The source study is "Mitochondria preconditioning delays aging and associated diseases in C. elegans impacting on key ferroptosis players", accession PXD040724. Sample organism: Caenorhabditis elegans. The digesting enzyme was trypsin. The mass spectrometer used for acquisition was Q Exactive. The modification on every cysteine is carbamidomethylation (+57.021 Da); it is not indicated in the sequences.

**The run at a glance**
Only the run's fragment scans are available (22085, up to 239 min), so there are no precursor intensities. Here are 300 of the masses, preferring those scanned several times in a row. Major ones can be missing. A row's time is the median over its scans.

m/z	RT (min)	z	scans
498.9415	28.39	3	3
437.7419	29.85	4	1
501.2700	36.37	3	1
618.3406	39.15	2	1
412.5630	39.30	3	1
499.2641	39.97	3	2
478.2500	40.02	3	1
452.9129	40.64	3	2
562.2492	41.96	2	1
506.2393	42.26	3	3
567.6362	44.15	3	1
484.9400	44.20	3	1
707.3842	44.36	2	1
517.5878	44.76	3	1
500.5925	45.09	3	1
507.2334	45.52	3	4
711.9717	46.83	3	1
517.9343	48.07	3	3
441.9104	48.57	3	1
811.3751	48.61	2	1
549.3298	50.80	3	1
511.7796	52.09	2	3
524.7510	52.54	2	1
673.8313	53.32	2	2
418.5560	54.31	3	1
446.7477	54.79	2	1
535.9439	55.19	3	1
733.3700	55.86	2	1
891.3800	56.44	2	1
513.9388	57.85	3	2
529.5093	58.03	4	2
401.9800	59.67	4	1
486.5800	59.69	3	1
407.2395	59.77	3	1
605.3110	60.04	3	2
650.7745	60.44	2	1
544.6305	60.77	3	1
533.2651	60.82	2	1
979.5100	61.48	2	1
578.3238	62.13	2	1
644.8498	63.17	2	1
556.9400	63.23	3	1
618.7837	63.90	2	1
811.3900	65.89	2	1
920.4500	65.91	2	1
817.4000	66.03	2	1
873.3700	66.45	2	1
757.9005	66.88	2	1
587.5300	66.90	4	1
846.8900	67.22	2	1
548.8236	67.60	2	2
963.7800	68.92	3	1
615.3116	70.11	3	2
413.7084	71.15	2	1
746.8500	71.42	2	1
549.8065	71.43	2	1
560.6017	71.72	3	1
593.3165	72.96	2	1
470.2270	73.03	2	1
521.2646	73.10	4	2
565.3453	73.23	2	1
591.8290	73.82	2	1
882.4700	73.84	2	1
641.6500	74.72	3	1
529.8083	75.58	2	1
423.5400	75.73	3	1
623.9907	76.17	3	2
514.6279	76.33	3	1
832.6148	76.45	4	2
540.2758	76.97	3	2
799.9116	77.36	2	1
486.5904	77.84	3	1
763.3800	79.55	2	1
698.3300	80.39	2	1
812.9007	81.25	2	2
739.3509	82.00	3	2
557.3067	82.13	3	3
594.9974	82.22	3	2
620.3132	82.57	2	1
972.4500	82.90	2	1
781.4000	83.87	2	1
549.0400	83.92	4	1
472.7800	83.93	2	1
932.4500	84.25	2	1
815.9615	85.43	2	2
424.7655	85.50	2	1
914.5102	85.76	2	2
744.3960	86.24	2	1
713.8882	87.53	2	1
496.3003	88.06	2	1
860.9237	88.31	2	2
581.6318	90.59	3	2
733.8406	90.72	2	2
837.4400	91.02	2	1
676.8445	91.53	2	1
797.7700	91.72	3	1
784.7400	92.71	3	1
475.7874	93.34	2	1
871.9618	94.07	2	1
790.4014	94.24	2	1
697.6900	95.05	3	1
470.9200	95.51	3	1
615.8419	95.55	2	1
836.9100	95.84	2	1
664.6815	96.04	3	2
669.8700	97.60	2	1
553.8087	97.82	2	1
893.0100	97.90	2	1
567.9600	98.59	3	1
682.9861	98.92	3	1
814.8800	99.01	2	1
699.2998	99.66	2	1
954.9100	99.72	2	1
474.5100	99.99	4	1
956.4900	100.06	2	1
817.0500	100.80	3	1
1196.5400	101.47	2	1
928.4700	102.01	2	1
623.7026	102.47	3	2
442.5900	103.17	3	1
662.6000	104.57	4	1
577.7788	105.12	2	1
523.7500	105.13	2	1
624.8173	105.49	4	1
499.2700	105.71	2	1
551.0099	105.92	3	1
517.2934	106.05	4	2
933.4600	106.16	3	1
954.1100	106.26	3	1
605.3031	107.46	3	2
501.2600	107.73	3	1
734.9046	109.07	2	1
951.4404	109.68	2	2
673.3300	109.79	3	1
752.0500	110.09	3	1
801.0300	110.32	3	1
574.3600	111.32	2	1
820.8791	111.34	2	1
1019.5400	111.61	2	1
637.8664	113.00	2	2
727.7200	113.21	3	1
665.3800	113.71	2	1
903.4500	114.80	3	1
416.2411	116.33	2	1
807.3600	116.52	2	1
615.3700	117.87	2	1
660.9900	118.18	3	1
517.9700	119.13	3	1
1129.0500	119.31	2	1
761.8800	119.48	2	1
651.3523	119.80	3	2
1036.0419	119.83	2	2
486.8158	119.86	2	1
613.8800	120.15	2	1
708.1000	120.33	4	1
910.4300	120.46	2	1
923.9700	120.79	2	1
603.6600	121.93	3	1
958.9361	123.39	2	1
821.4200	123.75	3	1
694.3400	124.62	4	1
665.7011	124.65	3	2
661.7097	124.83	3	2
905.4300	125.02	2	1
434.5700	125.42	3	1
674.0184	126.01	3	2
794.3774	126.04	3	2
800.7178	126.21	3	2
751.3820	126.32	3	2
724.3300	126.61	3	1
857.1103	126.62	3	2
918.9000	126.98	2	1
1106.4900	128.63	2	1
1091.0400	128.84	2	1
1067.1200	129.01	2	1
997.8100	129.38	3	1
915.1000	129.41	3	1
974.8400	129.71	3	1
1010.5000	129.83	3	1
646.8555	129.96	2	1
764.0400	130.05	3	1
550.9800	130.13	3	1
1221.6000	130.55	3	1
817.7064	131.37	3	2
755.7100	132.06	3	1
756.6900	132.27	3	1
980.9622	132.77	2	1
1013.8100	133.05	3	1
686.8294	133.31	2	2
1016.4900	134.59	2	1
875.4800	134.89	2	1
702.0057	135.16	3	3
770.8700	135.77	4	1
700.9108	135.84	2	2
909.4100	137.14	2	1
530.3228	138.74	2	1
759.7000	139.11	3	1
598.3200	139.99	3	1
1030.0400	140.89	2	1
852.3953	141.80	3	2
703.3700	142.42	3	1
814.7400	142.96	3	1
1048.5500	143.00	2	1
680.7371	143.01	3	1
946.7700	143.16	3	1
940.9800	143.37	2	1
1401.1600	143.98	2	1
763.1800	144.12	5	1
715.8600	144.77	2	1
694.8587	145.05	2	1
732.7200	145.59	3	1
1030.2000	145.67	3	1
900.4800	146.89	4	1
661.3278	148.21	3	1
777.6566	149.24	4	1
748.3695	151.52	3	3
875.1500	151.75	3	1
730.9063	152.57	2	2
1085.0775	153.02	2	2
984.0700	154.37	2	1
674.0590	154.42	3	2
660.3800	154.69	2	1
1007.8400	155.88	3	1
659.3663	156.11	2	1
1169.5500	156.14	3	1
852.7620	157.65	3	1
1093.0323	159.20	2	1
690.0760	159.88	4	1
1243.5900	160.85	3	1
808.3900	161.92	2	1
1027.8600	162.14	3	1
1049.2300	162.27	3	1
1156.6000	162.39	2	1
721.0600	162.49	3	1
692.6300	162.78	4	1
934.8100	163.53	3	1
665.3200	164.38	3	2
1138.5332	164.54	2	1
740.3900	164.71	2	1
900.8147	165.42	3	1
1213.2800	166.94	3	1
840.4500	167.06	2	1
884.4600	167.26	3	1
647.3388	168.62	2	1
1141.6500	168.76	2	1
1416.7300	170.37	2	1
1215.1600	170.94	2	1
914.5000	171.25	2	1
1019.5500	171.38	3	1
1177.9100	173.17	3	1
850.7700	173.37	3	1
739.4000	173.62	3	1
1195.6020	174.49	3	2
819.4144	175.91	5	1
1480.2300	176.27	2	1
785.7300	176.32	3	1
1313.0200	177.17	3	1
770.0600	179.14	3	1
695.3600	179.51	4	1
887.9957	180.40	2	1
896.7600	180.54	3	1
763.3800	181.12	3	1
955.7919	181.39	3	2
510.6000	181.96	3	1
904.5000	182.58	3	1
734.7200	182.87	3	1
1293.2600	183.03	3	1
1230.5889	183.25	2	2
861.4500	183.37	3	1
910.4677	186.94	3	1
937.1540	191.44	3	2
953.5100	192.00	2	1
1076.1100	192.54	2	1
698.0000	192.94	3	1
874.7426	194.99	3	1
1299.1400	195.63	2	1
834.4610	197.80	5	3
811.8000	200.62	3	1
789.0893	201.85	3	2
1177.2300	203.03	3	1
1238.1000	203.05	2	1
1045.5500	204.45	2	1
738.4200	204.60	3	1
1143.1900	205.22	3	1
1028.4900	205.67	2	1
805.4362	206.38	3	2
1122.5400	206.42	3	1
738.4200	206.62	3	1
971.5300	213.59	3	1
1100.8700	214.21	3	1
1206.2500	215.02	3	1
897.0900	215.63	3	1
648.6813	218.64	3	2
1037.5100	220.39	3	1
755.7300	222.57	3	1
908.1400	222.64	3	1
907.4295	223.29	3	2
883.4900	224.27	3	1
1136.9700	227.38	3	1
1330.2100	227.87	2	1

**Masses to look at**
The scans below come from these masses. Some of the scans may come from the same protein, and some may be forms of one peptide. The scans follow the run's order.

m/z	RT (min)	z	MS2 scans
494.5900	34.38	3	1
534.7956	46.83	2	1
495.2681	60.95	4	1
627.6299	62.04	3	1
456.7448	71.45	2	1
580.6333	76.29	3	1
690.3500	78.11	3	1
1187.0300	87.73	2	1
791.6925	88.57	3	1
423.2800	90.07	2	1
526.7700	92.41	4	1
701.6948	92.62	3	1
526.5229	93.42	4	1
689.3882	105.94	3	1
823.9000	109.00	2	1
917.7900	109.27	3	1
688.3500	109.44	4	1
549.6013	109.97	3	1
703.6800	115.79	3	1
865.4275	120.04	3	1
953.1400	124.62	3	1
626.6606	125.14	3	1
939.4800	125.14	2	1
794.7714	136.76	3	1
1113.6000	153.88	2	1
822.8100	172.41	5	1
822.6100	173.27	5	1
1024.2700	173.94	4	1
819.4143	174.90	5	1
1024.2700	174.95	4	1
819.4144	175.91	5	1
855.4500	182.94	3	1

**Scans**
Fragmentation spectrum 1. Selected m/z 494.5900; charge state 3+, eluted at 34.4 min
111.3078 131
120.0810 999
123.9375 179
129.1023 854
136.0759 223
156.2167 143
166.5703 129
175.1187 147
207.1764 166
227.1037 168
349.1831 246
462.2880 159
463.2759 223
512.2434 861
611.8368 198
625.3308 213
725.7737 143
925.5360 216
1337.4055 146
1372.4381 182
Identified fragments: {"136.0759": "Imm-Y", "175.1187": "y1", "349.1831": "y3", "512.2434": "y4", "625.3308": "y5"}
Proposed peptide: VNGEKESIIYSSR (prob. 90%)

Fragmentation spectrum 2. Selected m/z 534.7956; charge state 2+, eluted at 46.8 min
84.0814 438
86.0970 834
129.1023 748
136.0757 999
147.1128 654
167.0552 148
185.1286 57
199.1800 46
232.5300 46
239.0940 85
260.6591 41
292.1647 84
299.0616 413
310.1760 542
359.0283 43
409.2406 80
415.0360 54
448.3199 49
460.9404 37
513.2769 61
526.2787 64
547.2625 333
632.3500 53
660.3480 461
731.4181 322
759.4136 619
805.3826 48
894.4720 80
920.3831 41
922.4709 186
Identified fragments: {"84.0814": "Imm-K-NH3", "86.0970": "Imm-L/I", "129.1023": "y1-H2O", "136.0757": "Imm-Y", "147.1128": "y1", "292.1647": "y2-H2O", "310.1760": "y2", "409.2406": "y3", "526.2787": "precursor-NH3²⁺", "547.2625": "b4", "632.3500": "a5", "660.3480": "b5", "731.4181": "a6", "759.4136": "b6", "894.4720": "y7-H2O", "922.4709": "b7"}
Proposed peptide: RNFEIVYK (prob. 99%)

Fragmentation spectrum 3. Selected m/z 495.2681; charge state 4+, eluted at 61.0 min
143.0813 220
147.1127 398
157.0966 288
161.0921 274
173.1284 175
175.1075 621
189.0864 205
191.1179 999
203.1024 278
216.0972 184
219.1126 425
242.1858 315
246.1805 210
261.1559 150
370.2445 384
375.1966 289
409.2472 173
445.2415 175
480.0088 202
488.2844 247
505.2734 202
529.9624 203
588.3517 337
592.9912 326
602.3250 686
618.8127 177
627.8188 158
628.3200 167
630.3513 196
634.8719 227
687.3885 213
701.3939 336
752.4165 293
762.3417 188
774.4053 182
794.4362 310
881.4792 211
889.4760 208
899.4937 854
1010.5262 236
Identified fragments: {"147.1127": "y1", "175.1075": "a2", "203.1024": "b2", "246.1805": "y2", "370.2445": "int(QLK)", "409.2472": "y3", "445.2415": "y7²⁺", "529.9624": "y13³⁺", "630.3513": "y10²⁺", "752.4165": "y6", "794.4362": "y13²⁺", "889.4760": "y7"}
Proposed peptide: TTSTSQLKEIHETLYVK (prob. 99%)

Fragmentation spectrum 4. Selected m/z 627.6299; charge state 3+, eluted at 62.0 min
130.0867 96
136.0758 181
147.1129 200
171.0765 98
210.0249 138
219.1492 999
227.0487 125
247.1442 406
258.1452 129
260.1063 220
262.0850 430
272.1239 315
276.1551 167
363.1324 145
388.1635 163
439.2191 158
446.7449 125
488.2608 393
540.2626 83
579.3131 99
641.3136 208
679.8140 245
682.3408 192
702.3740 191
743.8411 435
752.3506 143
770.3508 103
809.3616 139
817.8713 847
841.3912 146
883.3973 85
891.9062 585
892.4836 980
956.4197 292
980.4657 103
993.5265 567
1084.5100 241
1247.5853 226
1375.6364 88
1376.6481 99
Identified fragments: {"130.0867": "y1-NH3", "136.0758": "Imm-Y", "147.1129": "y1", "219.1492": "a2", "247.1442": "b2", "258.1452": "y2-H2O", "260.1063": "int(MQ)", "276.1551": "y2", "388.1635": "int(MQQ)", "439.2191": "y3", "540.2626": "y4", "641.3136": "y5", "679.8140": "y11-NH3²⁺", "743.8411": "y12-NH3²⁺", "752.3506": "y12²⁺", "770.3508": "y6", "809.3616": "y13-NH3²⁺", "817.8713": "y13²⁺", "841.3912": "y7", "956.4197": "y8", "1084.5100": "y9", "1247.5853": "y10", "1375.6364": "y11", "1376.6481": "y11 iso1"}
Proposed peptide: VFMQQYKDAETTYEK (prob. 99%)

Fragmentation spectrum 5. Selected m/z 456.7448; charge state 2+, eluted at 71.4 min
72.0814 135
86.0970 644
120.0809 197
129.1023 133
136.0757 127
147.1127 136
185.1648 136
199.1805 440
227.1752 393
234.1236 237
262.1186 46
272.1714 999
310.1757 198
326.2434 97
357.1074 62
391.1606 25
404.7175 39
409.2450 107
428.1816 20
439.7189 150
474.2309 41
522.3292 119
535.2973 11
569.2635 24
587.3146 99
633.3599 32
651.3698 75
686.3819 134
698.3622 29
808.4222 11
Compared with scan 2, the neutral mass is about 156.10 Da lighter. Recurring here: scan 2's y1, y2 and y3. Shifted by that mass: that scan's b4 to 391.1606 (b3 here).
Identified fragments: {"72.0814": "Imm-V", "86.0970": "Imm-L/I", "120.0809": "Imm-F", "129.1023": "y1-H2O", "136.0757": "Imm-Y", "147.1127": "y1", "234.1236": "a2", "262.1186": "b2", "310.1757": "y2", "391.1606": "b3", "409.2450": "y3", "522.3292": "y4", "633.3599": "y5-H2O", "651.3698": "y5"}
Proposed peptide: NFEIVYK (prob. 99%)
Probably mixed in: LLVISDPR (2+), giving b2 227.1752, y2 272.1714, b3 326.2434, y4 474.2309, y5 587.3146, y6 686.3819

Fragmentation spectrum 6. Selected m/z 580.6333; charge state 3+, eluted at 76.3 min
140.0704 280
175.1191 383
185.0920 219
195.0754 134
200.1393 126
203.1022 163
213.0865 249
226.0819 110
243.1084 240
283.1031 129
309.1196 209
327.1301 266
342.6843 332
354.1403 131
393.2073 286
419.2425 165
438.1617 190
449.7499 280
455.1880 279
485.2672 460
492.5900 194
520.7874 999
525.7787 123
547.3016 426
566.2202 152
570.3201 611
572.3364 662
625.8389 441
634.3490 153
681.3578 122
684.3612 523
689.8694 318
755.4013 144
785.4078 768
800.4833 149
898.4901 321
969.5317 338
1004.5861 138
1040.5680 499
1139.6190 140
Identified fragments: {"175.1191": "y1", "203.1022": "a2", "213.0865": "b2-H2O", "243.1084": "int(NQ)", "327.1301": "b3-H2O", "342.6843": "y5²⁺", "393.2073": "y6²⁺", "419.2425": "y3", "449.7499": "y7²⁺", "455.1880": "b4-H2O", "485.2672": "y8²⁺", "520.7874": "y9²⁺", "547.3016": "y4", "570.3201": "y10²⁺", "625.8389": "y11-NH3²⁺", "634.3490": "y11²⁺", "684.3612": "y5", "689.8694": "y12-NH3²⁺", "755.4013": "y13²⁺", "785.4078": "y6", "898.4901": "y7", "969.5317": "y8", "1040.5680": "y9"}
Proposed peptide: ETNQQVAALTHQMIR (prob. 99%)

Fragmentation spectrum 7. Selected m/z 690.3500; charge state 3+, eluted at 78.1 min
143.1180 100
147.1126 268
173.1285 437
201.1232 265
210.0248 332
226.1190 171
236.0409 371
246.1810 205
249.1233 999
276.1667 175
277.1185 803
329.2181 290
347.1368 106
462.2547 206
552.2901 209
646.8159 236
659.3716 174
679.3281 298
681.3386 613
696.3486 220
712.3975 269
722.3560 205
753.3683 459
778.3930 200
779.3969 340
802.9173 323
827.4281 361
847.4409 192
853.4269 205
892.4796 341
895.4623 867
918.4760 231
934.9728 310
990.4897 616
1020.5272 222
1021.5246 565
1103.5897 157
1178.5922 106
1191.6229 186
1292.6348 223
Identified fragments: {"173.1285": "a2", "201.1232": "b2", "276.1667": "y2", "552.2901": "y9-H2O²⁺", "646.8159": "y11²⁺", "696.3486": "y12²⁺", "753.3683": "y13²⁺", "802.9173": "y14²⁺", "847.4409": "y7-NH3", "853.4269": "y15²⁺", "934.9728": "y16²⁺", "1178.5922": "y10", "1292.6348": "y11"}
Proposed peptide: SLYTVNVNGQEVMKTETR (prob. 90%)

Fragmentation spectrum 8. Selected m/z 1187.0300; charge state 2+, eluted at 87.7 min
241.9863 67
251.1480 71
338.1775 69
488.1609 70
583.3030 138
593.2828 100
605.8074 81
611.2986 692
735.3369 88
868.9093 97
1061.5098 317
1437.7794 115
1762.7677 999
Identified fragments: {"251.1480": "int(HL)", "583.3030": "a6", "593.2828": "b6-H2O", "611.2986": "b6", "1061.5098": "y9", "1762.7677": "y15"}
Proposed peptide: MAASHLPESEQMPSLNSMEQR (prob. 60%)

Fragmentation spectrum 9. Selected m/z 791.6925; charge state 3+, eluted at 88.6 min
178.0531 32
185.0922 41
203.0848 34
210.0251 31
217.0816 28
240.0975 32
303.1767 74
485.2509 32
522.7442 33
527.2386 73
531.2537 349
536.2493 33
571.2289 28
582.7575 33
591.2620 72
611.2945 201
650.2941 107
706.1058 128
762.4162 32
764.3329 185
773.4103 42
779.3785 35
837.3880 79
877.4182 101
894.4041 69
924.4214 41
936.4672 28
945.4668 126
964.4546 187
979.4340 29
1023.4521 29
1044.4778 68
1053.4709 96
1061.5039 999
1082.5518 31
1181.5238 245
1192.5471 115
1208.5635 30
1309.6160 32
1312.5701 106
Identified fragments: {"185.0922": "int(PS)", "203.0848": "b2", "217.0816": "int(ES)", "303.1767": "y2", "522.7442": "y9-NH3²⁺", "527.2386": "b10²⁺", "531.2537": "y9²⁺", "582.7575": "b11-NH3²⁺", "591.2620": "b11²⁺", "611.2945": "b6", "650.2941": "y5", "764.3329": "y6", "837.3880": "b8", "877.4182": "y7", "924.4214": "b9", "964.4546": "y8", "1044.4778": "y9-NH3", "1053.4709": "b10", "1061.5039": "y9", "1181.5238": "b11", "1192.5471": "y10", "1312.5701": "b12"}
Proposed peptide: MAASHLPESEQMPSLNSMEQR (prob. 99%)

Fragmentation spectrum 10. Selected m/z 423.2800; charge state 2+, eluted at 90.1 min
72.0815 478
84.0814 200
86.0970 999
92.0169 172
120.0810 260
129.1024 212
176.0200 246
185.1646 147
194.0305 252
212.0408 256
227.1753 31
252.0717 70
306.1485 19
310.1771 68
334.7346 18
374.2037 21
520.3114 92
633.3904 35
Identified fragments: {"72.0815": "Imm-V", "84.0814": "Imm-K-NH3", "86.0970": "Imm-L/I", "129.1024": "y1-H2O", "185.1646": "a2", "227.1753": "int(LL)", "310.1771": "y2", "520.3114": "y4", "633.3904": "y5"}
Proposed peptide: VLLPIYK (prob. 98%)

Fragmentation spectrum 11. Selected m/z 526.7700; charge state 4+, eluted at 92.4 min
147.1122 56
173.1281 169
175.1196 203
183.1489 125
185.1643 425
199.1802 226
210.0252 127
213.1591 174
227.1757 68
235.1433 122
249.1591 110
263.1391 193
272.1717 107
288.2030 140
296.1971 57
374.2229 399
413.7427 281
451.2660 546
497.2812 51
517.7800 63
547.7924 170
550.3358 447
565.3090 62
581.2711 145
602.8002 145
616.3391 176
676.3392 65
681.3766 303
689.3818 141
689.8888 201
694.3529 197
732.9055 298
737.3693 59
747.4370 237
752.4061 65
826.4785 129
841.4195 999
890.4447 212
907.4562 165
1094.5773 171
Identified fragments: {"175.1196": "y1", "288.2030": "y2", "451.2660": "y3", "497.2812": "b5", "550.3358": "y4", "602.8002": "b11²⁺", "676.3392": "b12²⁺", "681.3766": "y5", "752.4061": "y6", "890.4447": "b8"}
Proposed peptide: ARPATYTEKDAFAMVYLR isolated at M+1 (prob. 99%)

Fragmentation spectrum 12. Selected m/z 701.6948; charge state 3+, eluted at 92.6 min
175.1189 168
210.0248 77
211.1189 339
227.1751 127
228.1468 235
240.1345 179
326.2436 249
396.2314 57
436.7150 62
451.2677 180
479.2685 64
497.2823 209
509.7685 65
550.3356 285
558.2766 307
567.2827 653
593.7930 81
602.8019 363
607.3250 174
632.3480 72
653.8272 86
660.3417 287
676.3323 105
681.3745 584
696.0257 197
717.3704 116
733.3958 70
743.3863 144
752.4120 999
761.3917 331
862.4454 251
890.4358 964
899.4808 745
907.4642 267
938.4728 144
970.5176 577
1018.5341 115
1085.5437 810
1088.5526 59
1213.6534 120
Identified fragments: {"175.1189": "y1", "211.1189": "b2-NH3", "228.1468": "b2", "396.2314": "b4", "436.7150": "b8-H2O²⁺", "451.2677": "y3", "479.2685": "b5-H2O", "497.2823": "b5", "509.7685": "b9²⁺", "550.3356": "y4", "558.2766": "b10-H2O²⁺", "567.2827": "b10²⁺", "593.7930": "b11-H2O²⁺", "602.8019": "b11²⁺", "607.3250": "y10²⁺", "632.3480": "a6", "660.3417": "b6", "676.3323": "b12²⁺", "681.3745": "y5", "696.0257": "precursor-NH3³⁺", "733.3958": "a7", "743.3863": "b7-H2O", "752.4120": "y6", "761.3917": "b7", "862.4454": "a8", "890.4358": "b8", "899.4808": "y7", "938.4728": "y16²⁺", "970.5176": "y8", "1018.5341": "b9", "1085.5437": "y9"}
Proposed peptide: ARPATYTEKDAFAMVYLR (prob. 99%)

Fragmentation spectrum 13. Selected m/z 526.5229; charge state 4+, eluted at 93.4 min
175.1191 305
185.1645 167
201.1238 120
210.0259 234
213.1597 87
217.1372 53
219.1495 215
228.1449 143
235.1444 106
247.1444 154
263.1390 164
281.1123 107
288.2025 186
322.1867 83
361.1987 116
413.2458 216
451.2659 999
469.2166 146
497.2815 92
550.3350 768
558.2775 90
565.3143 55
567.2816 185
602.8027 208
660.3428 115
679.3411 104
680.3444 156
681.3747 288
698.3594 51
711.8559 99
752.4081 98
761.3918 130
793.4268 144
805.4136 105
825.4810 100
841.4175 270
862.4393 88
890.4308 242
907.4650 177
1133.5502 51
Same neutral mass as scan 12, at another charge. The peaks in common include that scan's b8, b10²⁺, b11²⁺, y1, y3, y4, y5 and y6.
Identified fragments: {"175.1191": "y1", "228.1449": "b2", "235.1444": "int(VY-CO)", "263.1390": "int(VY)", "288.2025": "y2", "451.2659": "y3", "497.2815": "b5", "550.3350": "y4", "558.2775": "b10-H2O²⁺", "567.2816": "b10²⁺", "602.8027": "b11²⁺", "660.3428": "b6", "681.3747": "y5", "711.8559": "b13²⁺", "752.4081": "y6", "761.3918": "b7", "862.4393": "a8", "890.4308": "b8", "1133.5502": "b10"}
Proposed peptide: ARPATYTEKDAFAMVYLR (prob. 99%)

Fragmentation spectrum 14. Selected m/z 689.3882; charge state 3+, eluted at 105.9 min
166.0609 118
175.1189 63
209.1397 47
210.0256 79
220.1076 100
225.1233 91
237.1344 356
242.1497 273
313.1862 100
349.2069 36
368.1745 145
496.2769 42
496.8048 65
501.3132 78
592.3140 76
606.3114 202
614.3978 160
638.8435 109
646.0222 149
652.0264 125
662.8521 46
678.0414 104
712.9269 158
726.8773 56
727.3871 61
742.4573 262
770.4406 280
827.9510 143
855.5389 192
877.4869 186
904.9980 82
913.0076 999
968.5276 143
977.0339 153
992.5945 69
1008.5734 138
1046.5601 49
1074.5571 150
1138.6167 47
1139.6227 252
Identified fragments: {"175.1189": "y1", "225.1233": "b2-NH3", "242.1497": "b2", "313.1862": "b3", "496.8048": "y8²⁺", "501.3132": "y4", "606.3114": "b10²⁺", "614.3978": "y5", "662.8521": "b11²⁺", "712.9269": "y11²⁺", "726.8773": "b12²⁺", "742.4573": "y6", "770.4406": "y12²⁺", "827.9510": "y13²⁺", "855.5389": "y7", "877.4869": "y14²⁺", "913.0076": "y15²⁺", "968.5276": "y16-NH3²⁺", "977.0339": "y16²⁺", "992.5945": "y8", "1046.5601": "a9", "1074.5571": "b9"}
Proposed peptide: IQAVDDRYIHLQLVNIR (prob. 99%)
Probably mixed in: VHMVAIDIFTTK (2+), giving b2 237.1344, y3 349.2069, b3 368.1745, y4 496.2769, y10 1138.6167

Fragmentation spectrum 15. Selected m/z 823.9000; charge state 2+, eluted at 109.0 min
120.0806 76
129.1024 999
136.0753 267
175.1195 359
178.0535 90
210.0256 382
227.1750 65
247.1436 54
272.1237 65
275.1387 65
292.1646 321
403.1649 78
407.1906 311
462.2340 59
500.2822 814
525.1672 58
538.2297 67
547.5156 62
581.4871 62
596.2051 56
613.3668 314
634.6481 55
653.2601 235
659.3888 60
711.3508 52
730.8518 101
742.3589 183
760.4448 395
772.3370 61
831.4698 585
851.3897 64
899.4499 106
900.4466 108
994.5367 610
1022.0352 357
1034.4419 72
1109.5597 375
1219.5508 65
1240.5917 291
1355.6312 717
Identified fragments: {"120.0806": "Imm-F", "136.0753": "Imm-Y", "175.1195": "y1", "275.1387": "b2-NH3", "292.1646": "b2", "407.1906": "b3", "500.2822": "y4", "525.1672": "int(DMDY)", "538.2297": "b4", "613.3668": "y5", "653.2601": "b5", "742.3589": "y12²⁺", "760.4448": "y6", "831.4698": "y7", "994.5367": "y8", "1034.4419": "b8", "1109.5597": "y9", "1240.5917": "y10", "1355.6312": "y11"}
Proposed peptide: YKDMDYAFLPIDR (prob. 99%)

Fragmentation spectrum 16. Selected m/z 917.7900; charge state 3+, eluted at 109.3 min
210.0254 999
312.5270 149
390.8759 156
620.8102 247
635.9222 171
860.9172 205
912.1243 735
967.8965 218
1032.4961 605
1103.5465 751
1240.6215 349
Identified fragments: {"620.8102": "y10²⁺", "1032.4961": "y8", "1103.5465": "y9", "1240.6215": "y10"}
Proposed peptide: RLLNQELEFETHHAAYFYEAIR isolated at M+1 (prob. 30%); else RLLN[Deamidated]QELEFETHHAAYFYEAIR (prob. 25%); else RLLNQ[Deamidated]ELEFETHHAAYFYEAIR (prob. 5%)
A deamidated peptide is hard to tell from a heavier isotope of the unmodified one.

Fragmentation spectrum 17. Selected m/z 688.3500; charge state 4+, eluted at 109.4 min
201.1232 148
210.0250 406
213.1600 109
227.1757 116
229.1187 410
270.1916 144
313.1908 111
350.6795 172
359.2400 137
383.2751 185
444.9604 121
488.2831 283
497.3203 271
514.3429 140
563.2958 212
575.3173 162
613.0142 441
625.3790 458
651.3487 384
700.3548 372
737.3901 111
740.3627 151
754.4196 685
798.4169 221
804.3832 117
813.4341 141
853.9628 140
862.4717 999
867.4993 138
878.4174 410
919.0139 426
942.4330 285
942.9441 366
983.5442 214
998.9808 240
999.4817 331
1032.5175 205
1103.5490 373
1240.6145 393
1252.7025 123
Identified fragments: {"227.1757": "int(LL)", "270.1916": "b2", "313.1908": "b5²⁺", "359.2400": "y3", "383.2751": "b3", "488.2831": "y4", "497.3203": "b4", "563.2958": "b9-H2O²⁺", "625.3790": "b5", "651.3487": "y5", "737.3901": "b6-NH3", "754.4196": "b6", "798.4169": "y6", "804.3832": "y13²⁺", "867.4993": "b7", "942.4330": "y15²⁺", "998.9808": "y16²⁺", "999.4817": "y16²⁺ iso1", "1032.5175": "y8", "1103.5490": "y9", "1240.6145": "y10"}
Proposed peptide: RLLNQELEFETHHAAYFYEAIR (prob. 99%)

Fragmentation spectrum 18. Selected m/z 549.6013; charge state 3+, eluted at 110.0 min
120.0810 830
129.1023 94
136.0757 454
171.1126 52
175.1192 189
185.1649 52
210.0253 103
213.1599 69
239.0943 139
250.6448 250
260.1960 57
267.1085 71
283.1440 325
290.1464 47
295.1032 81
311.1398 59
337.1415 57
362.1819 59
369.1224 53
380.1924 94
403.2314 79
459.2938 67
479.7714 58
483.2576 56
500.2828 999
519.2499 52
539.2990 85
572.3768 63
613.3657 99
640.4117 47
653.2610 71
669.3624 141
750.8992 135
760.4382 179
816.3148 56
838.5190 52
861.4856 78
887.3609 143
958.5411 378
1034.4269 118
Same neutral mass as scan 15, in a different charge state. Recurring here: that scan's b5, b8, y1, y4, y5 and y6.
Identified fragments: {"120.0810": "Imm-F", "136.0757": "Imm-Y", "175.1192": "y1", "250.6448": "y4²⁺", "290.1464": "y2", "403.2314": "y3", "483.2576": "y4-NH3", "500.2828": "y4", "613.3657": "y5", "653.2610": "b5", "760.4382": "y6", "887.3609": "b7", "1034.4269": "b8"}
Proposed peptide: YKDMDYAFLPIDR (prob. 99%)
Probably mixed in: FYLEHPSAMLAQLK (3+), giving y2 260.1960, b2 311.1398, y4 459.2938, y5 572.3768, y8 861.4856, y9 958.5411

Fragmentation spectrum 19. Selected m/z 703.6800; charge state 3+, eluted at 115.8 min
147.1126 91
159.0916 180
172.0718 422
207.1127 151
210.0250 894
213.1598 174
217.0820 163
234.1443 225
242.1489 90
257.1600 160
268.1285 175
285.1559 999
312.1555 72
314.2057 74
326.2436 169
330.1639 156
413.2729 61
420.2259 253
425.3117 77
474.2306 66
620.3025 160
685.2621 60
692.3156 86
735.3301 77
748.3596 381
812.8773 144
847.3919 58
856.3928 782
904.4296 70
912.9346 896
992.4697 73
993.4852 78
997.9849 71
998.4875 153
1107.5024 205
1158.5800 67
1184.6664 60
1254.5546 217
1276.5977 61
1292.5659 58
Identified fragments: {"147.1126": "y1", "159.0916": "Imm-W", "172.0718": "b2", "217.0820": "int(SE)", "234.1443": "y2", "242.1489": "int(LQ)", "257.1600": "a3", "268.1285": "b3-NH3", "285.1559": "b3", "312.1555": "int(ISE-H2O)", "314.2057": "int(LIS)", "330.1639": "int(ISE)", "420.2259": "y3", "620.3025": "y5", "735.3301": "y6", "748.3596": "y12²⁺", "812.8773": "y13²⁺", "847.3919": "y14-H2O²⁺", "856.3928": "y14²⁺", "904.4296": "y15-NH3²⁺", "912.9346": "y15²⁺", "992.4697": "y8", "997.9849": "y17²⁺", "998.4875": "y17²⁺ iso1", "1107.5024": "y9", "1254.5546": "y10"}
Proposed peptide: NGLISELQFDKEDAEWSK (prob. 99%)

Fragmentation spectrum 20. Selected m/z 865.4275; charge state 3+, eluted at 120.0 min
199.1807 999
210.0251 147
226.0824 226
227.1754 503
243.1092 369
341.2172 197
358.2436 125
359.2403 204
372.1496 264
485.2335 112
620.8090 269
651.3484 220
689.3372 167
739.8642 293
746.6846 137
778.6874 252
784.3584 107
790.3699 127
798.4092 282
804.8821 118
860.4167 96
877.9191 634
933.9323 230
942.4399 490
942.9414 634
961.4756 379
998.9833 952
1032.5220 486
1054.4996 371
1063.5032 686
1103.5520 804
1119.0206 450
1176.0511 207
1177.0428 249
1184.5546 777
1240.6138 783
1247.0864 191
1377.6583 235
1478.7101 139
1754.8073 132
Compared with scan 17, the neutral mass is about 156.11 Da lighter. The peaks in common include that scan's y3, y5, y6, y8, y9, y10, y15²⁺ and y16²⁺. Moved by the same mass: scan 17's b4 to 341.2172 (b3 here).
Identified fragments: {"199.1807": "a2", "227.1754": "b2", "243.1092": "int(NQ)", "341.2172": "b3", "359.2403": "y3", "372.1496": "int(NQE)", "485.2335": "int(LNQE)", "620.8090": "y10²⁺", "651.3484": "y5", "689.3372": "y11²⁺", "739.8642": "y12²⁺", "798.4092": "y6", "877.9191": "y14²⁺", "933.9323": "y15-NH3²⁺", "942.4399": "y15²⁺", "942.9414": "y15²⁺ iso1", "961.4756": "y7", "998.9833": "y16²⁺", "1032.5220": "y8", "1054.4996": "y17-H2O²⁺", "1063.5032": "y17²⁺", "1103.5520": "y9", "1119.0206": "y18-NH3²⁺", "1176.0511": "y19-NH3²⁺", "1184.5546": "y19²⁺", "1240.6138": "y10", "1377.6583": "y11", "1478.7101": "y12", "1754.8073": "y14"}
Proposed peptide: LLNQELEFETHHAAYFYEAIR (prob. 99%)

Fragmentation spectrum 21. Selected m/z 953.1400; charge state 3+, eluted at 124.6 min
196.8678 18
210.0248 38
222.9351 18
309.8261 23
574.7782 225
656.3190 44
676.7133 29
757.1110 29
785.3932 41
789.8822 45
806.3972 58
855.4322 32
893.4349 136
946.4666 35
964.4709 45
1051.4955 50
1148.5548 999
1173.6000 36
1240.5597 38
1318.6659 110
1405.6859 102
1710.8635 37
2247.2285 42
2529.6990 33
Identified fragments: {"574.7782": "y11²⁺", "789.8822": "b14-H2O²⁺", "806.3972": "y7", "855.4322": "b15²⁺", "893.4349": "y8", "946.4666": "y9-H2O", "964.4709": "y9", "1051.4955": "y10", "1148.5548": "y11", "1240.5597": "b10", "1318.6659": "y13", "1405.6859": "y14"}
Proposed peptide: TDYHYKFDGLVLSGLPSASSELSQSR (prob. 90%)

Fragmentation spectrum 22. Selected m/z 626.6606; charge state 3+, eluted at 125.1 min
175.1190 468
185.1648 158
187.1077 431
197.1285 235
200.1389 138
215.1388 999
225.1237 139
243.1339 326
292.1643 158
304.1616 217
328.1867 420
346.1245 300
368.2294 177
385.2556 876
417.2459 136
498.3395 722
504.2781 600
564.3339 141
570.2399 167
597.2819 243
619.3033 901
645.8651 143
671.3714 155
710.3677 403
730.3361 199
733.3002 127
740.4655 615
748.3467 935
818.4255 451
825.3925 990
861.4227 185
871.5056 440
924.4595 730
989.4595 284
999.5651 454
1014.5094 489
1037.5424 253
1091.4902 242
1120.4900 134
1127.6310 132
Identified fragments: {"175.1190": "y1", "215.1388": "a2", "225.1237": "b2-H2O", "243.1339": "b2", "292.1643": "int(YK)", "346.1245": "int(SEE)", "368.2294": "y3-NH3", "385.2556": "y3", "498.3395": "y4", "564.3339": "y9²⁺", "570.2399": "b5-H2O", "645.8651": "y10²⁺", "733.3002": "b6-H2O", "740.4655": "y6", "818.4255": "y13²⁺", "871.5056": "y7", "989.4595": "b8-H2O", "999.5651": "y8", "1120.4900": "b9-H2O"}
Proposed peptide: ELSEEYKQMLELPLR (prob. 99%)

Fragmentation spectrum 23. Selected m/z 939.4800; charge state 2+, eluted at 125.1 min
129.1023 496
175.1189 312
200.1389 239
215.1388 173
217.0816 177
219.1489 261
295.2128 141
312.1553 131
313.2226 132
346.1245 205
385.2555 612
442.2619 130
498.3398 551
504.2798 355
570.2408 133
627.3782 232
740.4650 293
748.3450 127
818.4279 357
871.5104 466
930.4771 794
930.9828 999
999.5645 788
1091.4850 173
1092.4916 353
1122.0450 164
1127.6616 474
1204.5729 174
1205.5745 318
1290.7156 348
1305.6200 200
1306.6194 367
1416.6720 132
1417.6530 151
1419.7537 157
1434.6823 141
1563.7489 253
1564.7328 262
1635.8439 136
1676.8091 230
The same neutral mass as scan 22, at another charge and at about the same time. The peaks in common include scan 22's y1, y3, y4, y6, y7, y8 and y13²⁺.
Identified fragments: {"175.1189": "y1", "215.1388": "a2", "217.0816": "int(SE)", "312.1553": "b3-H2O", "346.1245": "int(SEE)", "385.2555": "y3", "498.3398": "y4", "570.2408": "b5-H2O", "627.3782": "y5", "740.4650": "y6", "818.4279": "y13²⁺", "871.5104": "y7", "930.4771": "precursor-H2O²⁺", "930.9828": "precursor-NH3²⁺", "999.5645": "y8", "1127.6616": "y9", "1290.7156": "y10", "1419.7537": "y11", "1635.8439": "y13"}
Proposed peptide: ELSEEYKQMLELPLR (prob. 90%)
Probably mixed in: AKLEQTLDDLEDSLER (2+), giving b2 200.1389, b3 313.2226, y4 504.2798, y6 748.3450, y9 1091.4850, y10 1204.5729, y11 1305.6200

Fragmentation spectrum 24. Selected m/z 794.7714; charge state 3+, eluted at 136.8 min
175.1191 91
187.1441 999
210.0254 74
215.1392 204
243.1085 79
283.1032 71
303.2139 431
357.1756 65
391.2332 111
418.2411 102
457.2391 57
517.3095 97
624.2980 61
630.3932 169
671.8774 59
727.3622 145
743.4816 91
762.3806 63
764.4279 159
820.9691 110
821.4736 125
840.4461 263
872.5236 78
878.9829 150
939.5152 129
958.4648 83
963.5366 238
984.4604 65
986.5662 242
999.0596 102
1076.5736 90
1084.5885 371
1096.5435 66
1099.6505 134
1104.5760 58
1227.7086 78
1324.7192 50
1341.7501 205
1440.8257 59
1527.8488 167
Identified fragments: {"175.1191": "y1", "187.1441": "a2", "215.1392": "b2", "243.1085": "int(NQ)", "303.2139": "y2", "357.1756": "int(LNE)", "418.2411": "y3", "457.2391": "b5", "517.3095": "y4", "630.3932": "y5", "743.4816": "y6", "764.4279": "y13²⁺", "820.9691": "y14²⁺", "821.4736": "y14²⁺ iso1", "872.5236": "y7", "963.5366": "y17²⁺", "986.5662": "y8", "999.0596": "y18²⁺", "1084.5885": "y20²⁺", "1099.6505": "y9", "1227.7086": "y10", "1324.7192": "y11-NH3", "1341.7501": "y11", "1440.8257": "y12", "1527.8488": "y13"}
Proposed peptide: TIGNAGLDISVNQLNEIIVDKR (prob. 99%)

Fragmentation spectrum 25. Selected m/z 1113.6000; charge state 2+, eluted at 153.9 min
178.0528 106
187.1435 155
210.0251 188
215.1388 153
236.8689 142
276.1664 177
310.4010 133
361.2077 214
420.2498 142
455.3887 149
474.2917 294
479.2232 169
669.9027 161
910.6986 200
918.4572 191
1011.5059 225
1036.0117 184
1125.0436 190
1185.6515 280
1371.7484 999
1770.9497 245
Relative to scan 24, this peptide measures about 156.11 Da lighter. Recurring here: scan 24's b2. Shifted by that mass: scan 24's y4 to 361.2077 (y3 here), y5 to 474.2917 (y4 here), y11 to 1185.6515 (y10 here), y13 to 1371.7484 (y12 here).
Identified fragments: {"187.1435": "a2", "215.1388": "b2", "361.2077": "y3", "474.2917": "y4", "1185.6515": "y10", "1371.7484": "y12"}
Proposed peptide: TIGNAGLDISVNQLNEIIVDK (prob. 90%)

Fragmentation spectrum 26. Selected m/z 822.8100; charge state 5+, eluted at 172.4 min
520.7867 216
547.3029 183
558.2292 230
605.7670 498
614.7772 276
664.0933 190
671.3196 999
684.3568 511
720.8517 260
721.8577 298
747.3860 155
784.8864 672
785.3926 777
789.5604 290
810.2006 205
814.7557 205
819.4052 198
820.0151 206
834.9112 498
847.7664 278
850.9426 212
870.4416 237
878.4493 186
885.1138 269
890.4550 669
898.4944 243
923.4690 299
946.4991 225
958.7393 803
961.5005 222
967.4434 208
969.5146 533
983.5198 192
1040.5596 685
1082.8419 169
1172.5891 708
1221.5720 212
Identified fragments: {"520.7867": "y9²⁺", "547.3029": "y4", "558.2292": "b9²⁺", "605.7670": "b10-H2O²⁺", "614.7772": "b10²⁺", "671.3196": "b11²⁺", "684.3568": "y5", "720.8517": "b12²⁺", "784.8864": "b13²⁺", "785.3926": "b13²⁺ iso1", "814.7557": "y21³⁺", "847.7664": "y22³⁺", "870.4416": "y15²⁺", "890.4550": "y23³⁺", "898.4944": "y7", "923.4690": "y24³⁺", "969.5146": "y8", "1040.5596": "y9"}
Proposed peptide: M[Oxidation]MHTRPEESLLVQVVSQMEKETNQQVAALTHQMIR isolated at M+1 (prob. 25%); else MM[Oxidation]HTRPEESLLVQVVSQMEKETNQQVAALTHQMIR isolated at M+1 (prob. 20%); else M[Oxidation]MHTRPEESLLVQVVSQMEKETN[Deamidated]QQVAALTHQMIR (prob. 15%); else M[Oxidation]MHTRPEESLLVQVVSQ[Deamidated]MEKETNQQVAALTHQMIR (prob. 10%)

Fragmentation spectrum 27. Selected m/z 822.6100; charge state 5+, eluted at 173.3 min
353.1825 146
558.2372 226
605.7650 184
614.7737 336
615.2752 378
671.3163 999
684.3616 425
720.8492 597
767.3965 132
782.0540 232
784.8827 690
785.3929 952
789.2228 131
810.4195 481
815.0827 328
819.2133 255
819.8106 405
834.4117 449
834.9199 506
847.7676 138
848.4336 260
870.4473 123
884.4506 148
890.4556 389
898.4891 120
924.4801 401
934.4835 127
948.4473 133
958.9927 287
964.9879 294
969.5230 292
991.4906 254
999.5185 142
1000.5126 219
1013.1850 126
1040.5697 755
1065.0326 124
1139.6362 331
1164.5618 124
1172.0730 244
Against scan 6, the neutral mass is about 2369.14 Da heavier. Shared peaks include that scan's y5, y7, y8 and y9.
Identified fragments: {"558.2372": "b9²⁺", "605.7650": "b10-H2O²⁺", "614.7737": "b10²⁺", "615.2752": "b10²⁺ iso1", "671.3163": "b11²⁺", "684.3616": "y5", "720.8492": "b12²⁺", "767.3965": "y6-H2O", "784.8827": "b13²⁺", "819.2133": "precursor-NH3⁵⁺", "834.4117": "b14²⁺", "834.9199": "b14²⁺ iso1", "847.7676": "y22³⁺", "870.4473": "y15²⁺", "890.4556": "y23³⁺", "898.4891": "y7", "934.4835": "y16²⁺", "969.5230": "y8", "991.4906": "b17²⁺", "1040.5697": "y9", "1139.6362": "y10", "1172.0730": "y20²⁺"}
Proposed peptide: M[Oxidation]MHTRPEESLLVQVVSQMEKETNQQVAALTHQMIR (prob. 55%); else MM[Oxidation]HTRPEESLLVQVVSQMEKETNQQVAALTHQMIR (prob. 35%)
The site of the modification is ambiguous.

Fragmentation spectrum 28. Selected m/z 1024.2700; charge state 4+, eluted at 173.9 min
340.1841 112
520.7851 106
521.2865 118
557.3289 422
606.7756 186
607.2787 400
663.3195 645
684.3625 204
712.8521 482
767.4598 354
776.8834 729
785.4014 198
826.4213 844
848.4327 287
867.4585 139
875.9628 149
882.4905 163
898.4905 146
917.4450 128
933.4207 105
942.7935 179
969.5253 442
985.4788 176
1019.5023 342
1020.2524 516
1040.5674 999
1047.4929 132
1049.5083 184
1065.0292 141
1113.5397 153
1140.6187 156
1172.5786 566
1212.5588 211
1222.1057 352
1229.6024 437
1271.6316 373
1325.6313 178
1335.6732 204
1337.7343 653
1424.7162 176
Identified fragments: {"520.7851": "y9²⁺", "521.2865": "y9²⁺ iso1", "606.7756": "b10²⁺", "663.3195": "b11²⁺", "684.3625": "y5", "712.8521": "b12²⁺", "776.8834": "b13²⁺", "785.4014": "y6", "826.4213": "b14²⁺", "875.9628": "b15²⁺", "898.4905": "y7", "969.5253": "y8", "1040.5674": "y9", "1065.0292": "y18²⁺", "1113.5397": "b19²⁺", "1172.5786": "y20²⁺", "1212.5588": "b10", "1222.1057": "y21²⁺", "1271.6316": "y22²⁺", "1325.6313": "b11", "1335.6732": "y23²⁺", "1424.7162": "b12"}
Proposed peptide: MMHTRPEESLLVQVVSQMEKETN[Deamidated]QQVAALTHQMIR (prob. 30%); else MMHTRPEESLLVQVVSQMEKETNQQ[Deamidated]VAALTHQMIR (prob. 20%); else MMHTRPEESLLVQVVSQMEKETNQ[Deamidated]QVAALTHQMIR (prob. 20%)
The site of the modification is ambiguous.

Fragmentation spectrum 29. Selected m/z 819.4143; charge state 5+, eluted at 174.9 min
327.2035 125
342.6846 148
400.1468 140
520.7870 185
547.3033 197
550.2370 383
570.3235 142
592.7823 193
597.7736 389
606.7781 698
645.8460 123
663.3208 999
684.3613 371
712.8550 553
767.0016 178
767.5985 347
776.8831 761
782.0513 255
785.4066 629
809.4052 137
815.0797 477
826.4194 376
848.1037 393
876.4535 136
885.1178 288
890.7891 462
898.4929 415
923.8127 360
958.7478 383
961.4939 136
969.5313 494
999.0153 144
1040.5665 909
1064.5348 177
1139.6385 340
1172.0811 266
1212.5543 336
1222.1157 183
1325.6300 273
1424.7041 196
Against scan 6, the neutral mass is about 2353.16 Da heavier. Shared peaks include that scan's y5, y5²⁺, y6, y7, y8, y9, y9²⁺ and y10²⁺.
Identified fragments: {"327.2035": "int(VQV)", "342.6846": "y5²⁺", "400.1468": "b3", "520.7870": "y9²⁺", "547.3033": "y4", "550.2370": "b9²⁺", "570.3235": "y10²⁺", "597.7736": "b10-H2O²⁺", "606.7781": "b10²⁺", "663.3208": "b11²⁺", "684.3613": "y5", "712.8550": "b12²⁺", "767.0016": "y33⁵⁺", "776.8831": "b13²⁺", "785.4066": "y6", "826.4194": "b14²⁺", "898.4929": "y7", "969.5313": "y8", "999.0153": "y17²⁺", "1040.5665": "y9", "1064.5348": "y18²⁺", "1139.6385": "y10", "1172.0811": "y20²⁺", "1212.5543": "b10", "1325.6300": "b11", "1424.7041": "b12"}
Proposed peptide: MMHTRPEESLLVQVVSQMEKETNQQVAALTHQMIR (prob. 99%)

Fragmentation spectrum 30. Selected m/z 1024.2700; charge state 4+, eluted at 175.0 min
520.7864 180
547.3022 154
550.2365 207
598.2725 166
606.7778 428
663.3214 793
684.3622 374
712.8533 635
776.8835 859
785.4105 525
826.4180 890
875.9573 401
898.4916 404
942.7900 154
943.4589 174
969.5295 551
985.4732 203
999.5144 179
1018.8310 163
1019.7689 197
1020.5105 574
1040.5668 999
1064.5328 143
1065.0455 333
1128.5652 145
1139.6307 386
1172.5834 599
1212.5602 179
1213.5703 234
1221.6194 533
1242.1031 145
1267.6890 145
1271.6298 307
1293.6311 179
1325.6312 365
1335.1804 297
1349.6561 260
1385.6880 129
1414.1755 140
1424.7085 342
Identified fragments: {"520.7864": "y9²⁺", "547.3022": "y4", "550.2365": "b9²⁺", "598.2725": "b10-NH3²⁺", "606.7778": "b10²⁺", "663.3214": "b11²⁺", "684.3622": "y5", "712.8533": "b12²⁺", "776.8835": "b13²⁺", "785.4105": "y6", "826.4180": "b14²⁺", "875.9573": "b15²⁺", "898.4916": "y7", "942.7900": "b24³⁺", "969.5295": "y8", "985.4732": "b25³⁺", "1019.7689": "precursor-NH3⁴⁺", "1040.5668": "y9", "1064.5328": "y18²⁺", "1128.5652": "y19²⁺", "1139.6307": "y10", "1212.5602": "b10", "1213.5703": "b10 iso1", "1221.6194": "y21²⁺", "1242.1031": "b21²⁺", "1267.6890": "y11", "1325.6312": "b11", "1335.1804": "y23²⁺", "1349.6561": "b23²⁺", "1424.7085": "b12"}
Proposed peptide: MMHTRPEESLLVQVVSQMEKETNQQVAALTHQMIR isolated at M+1 (prob. 90%)

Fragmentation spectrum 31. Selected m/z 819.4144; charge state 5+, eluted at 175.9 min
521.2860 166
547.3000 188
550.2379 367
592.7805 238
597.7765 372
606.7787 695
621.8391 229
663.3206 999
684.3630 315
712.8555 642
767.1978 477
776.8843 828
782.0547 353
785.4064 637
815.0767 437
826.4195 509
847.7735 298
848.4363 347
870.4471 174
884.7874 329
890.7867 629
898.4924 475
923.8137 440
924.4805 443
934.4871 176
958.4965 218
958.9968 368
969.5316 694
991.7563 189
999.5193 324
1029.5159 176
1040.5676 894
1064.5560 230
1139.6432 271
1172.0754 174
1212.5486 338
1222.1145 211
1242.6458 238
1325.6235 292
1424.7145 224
Same precursor as scan 29. The peaks in common include that scan's y4, y5, y6, y7, y8, y9, y10 and y20²⁺.
Identified fragments: {"547.3000": "y4", "550.2379": "b9²⁺", "597.7765": "b10-H2O²⁺", "606.7787": "b10²⁺", "663.3206": "b11²⁺", "684.3630": "y5", "712.8555": "b12²⁺", "776.8843": "b13²⁺", "785.4064": "y6", "826.4195": "b14²⁺", "847.7735": "y22³⁺", "870.4471": "y15²⁺", "898.4924": "y7", "934.4871": "y16²⁺", "969.5316": "y8", "1040.5676": "y9", "1139.6432": "y10", "1172.0754": "y20²⁺", "1212.5486": "b10", "1325.6235": "b11", "1424.7145": "b12"}
Proposed peptide: MMHTRPEESLLVQVVSQMEKETNQQVAALTHQMIR (prob. 99%)

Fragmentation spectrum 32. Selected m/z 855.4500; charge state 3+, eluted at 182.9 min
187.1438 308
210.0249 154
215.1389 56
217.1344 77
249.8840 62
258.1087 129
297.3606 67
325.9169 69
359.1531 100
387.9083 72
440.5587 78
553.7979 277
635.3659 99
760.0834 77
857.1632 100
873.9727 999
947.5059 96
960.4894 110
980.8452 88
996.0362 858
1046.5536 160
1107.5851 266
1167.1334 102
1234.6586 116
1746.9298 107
Identified fragments: {"187.1438": "a2", "215.1389": "b2", "258.1087": "int(QE)", "359.1531": "int(QET)", "873.9727": "y16²⁺", "947.5059": "y17²⁺", "996.0362": "y18²⁺", "1046.5536": "y19²⁺", "1746.9298": "y16"}
Proposed peptide: TIQETPFPSQSIAEALIKFAESR isolated at M+1 (prob. 85%); else TIQ[Deamidated]ETPFPSQSIAEALIKFAESR (prob. 5%)
A deamidated peptide is hard to tell from a heavier isotope of the unmodified one.

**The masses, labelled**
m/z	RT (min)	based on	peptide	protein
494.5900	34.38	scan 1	VNGEKESIIYSSR	vit-2 (or a close relative)
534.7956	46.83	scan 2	RNFEIVYK	vit-2 (or a close relative)
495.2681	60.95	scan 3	TTSTSQLKEIHETLYVK	vit-2 (or a close relative)
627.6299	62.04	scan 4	VFMQQYKDAETTYEK	vit-2 (or a close relative)
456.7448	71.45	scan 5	NFEIVYK	vit-2 (or a close relative)
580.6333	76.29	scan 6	ETNQQVAALTHQMIR	vit-2 (or a close relative)
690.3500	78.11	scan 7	SLYTVNVNGQEVMKTETR	vit-2 (or a close relative)
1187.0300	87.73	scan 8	MAASHLPESEQMPSLNSMEQR (uncertain)	vit-2, if the peptide is right
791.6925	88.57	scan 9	MAASHLPESEQMPSLNSMEQR	vit-2
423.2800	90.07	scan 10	VLLPIYK	vit-2 (or a close relative)
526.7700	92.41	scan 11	ARPATYTEKDAFAMVYLR isolated at M+1	vit-2
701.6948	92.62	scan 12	ARPATYTEKDAFAMVYLR	vit-2
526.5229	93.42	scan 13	ARPATYTEKDAFAMVYLR	vit-2
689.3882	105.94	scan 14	IQAVDDRYIHLQLVNIR	vit-2
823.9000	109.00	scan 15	YKDMDYAFLPIDR	vit-2
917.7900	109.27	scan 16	RLLNQELEFETHHAAYFYEAIR isolated at M+1 (only a guess)	vit-2, if the peptide is right
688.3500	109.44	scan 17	RLLNQELEFETHHAAYFYEAIR	vit-2
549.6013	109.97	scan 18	YKDMDYAFLPIDR	vit-2
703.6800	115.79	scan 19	NGLISELQFDKEDAEWSK	vit-2
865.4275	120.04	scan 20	LLNQELEFETHHAAYFYEAIR	vit-2
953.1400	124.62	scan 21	TDYHYKFDGLVLSGLPSASSELSQSR	vit-2
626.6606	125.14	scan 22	ELSEEYKQMLELPLR	vit-2
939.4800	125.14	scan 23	ELSEEYKQMLELPLR	vit-2
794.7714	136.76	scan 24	TIGNAGLDISVNQLNEIIVDKR	vit-2
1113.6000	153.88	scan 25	TIGNAGLDISVNQLNEIIVDK	vit-2
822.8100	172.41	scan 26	M[Oxidation]MHTRPEESLLVQVVSQMEKETNQQVAALTHQMIR isolated at M+1 (only a guess)	vit-2 (or a close relative), if the peptide is right
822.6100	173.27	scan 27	M[Oxidation]MHTRPEESLLVQVVSQMEKETNQQVAALTHQMIR (site uncertain)	vit-2 (or a close relative)
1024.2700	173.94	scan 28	MMHTRPEESLLVQVVSQMEKETN[Deamidated]QQVAALTHQMIR (only a guess)	vit-2 (or a close relative), if the peptide is right
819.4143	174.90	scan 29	MMHTRPEESLLVQVVSQMEKETNQQVAALTHQMIR	vit-2 (or a close relative)
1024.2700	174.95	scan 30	MMHTRPEESLLVQVVSQMEKETNQQVAALTHQMIR isolated at M+1	vit-2 (or a close relative)
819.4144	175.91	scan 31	MMHTRPEESLLVQVVSQMEKETNQQVAALTHQMIR	vit-2 (or a close relative)
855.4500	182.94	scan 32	TIQETPFPSQSIAEALIKFAESR isolated at M+1	vit-2

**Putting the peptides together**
- Scans 1, 2, 3, 4, 5, 6, 7, 9, 10, 11, 12, 13, 14, 15, 17, 18, 19, 20, 21, 22, 23, 24, 25, 27, 29, 30, 31 and 32: 21 peptides of Vitellogenin-2 (vit-2, P05690). These scans cover residues 28-53, 60-112, 117-134, 257-274, 292-304, 366-382, 425-447, 494-508, 514-535, 562-568, 584-618, 758-788, 811-832 and 918-925 of its 1613 residues. 9 of the peptides could also come from a close relative. Scans 8, 16, 26 and 28 may belong here too.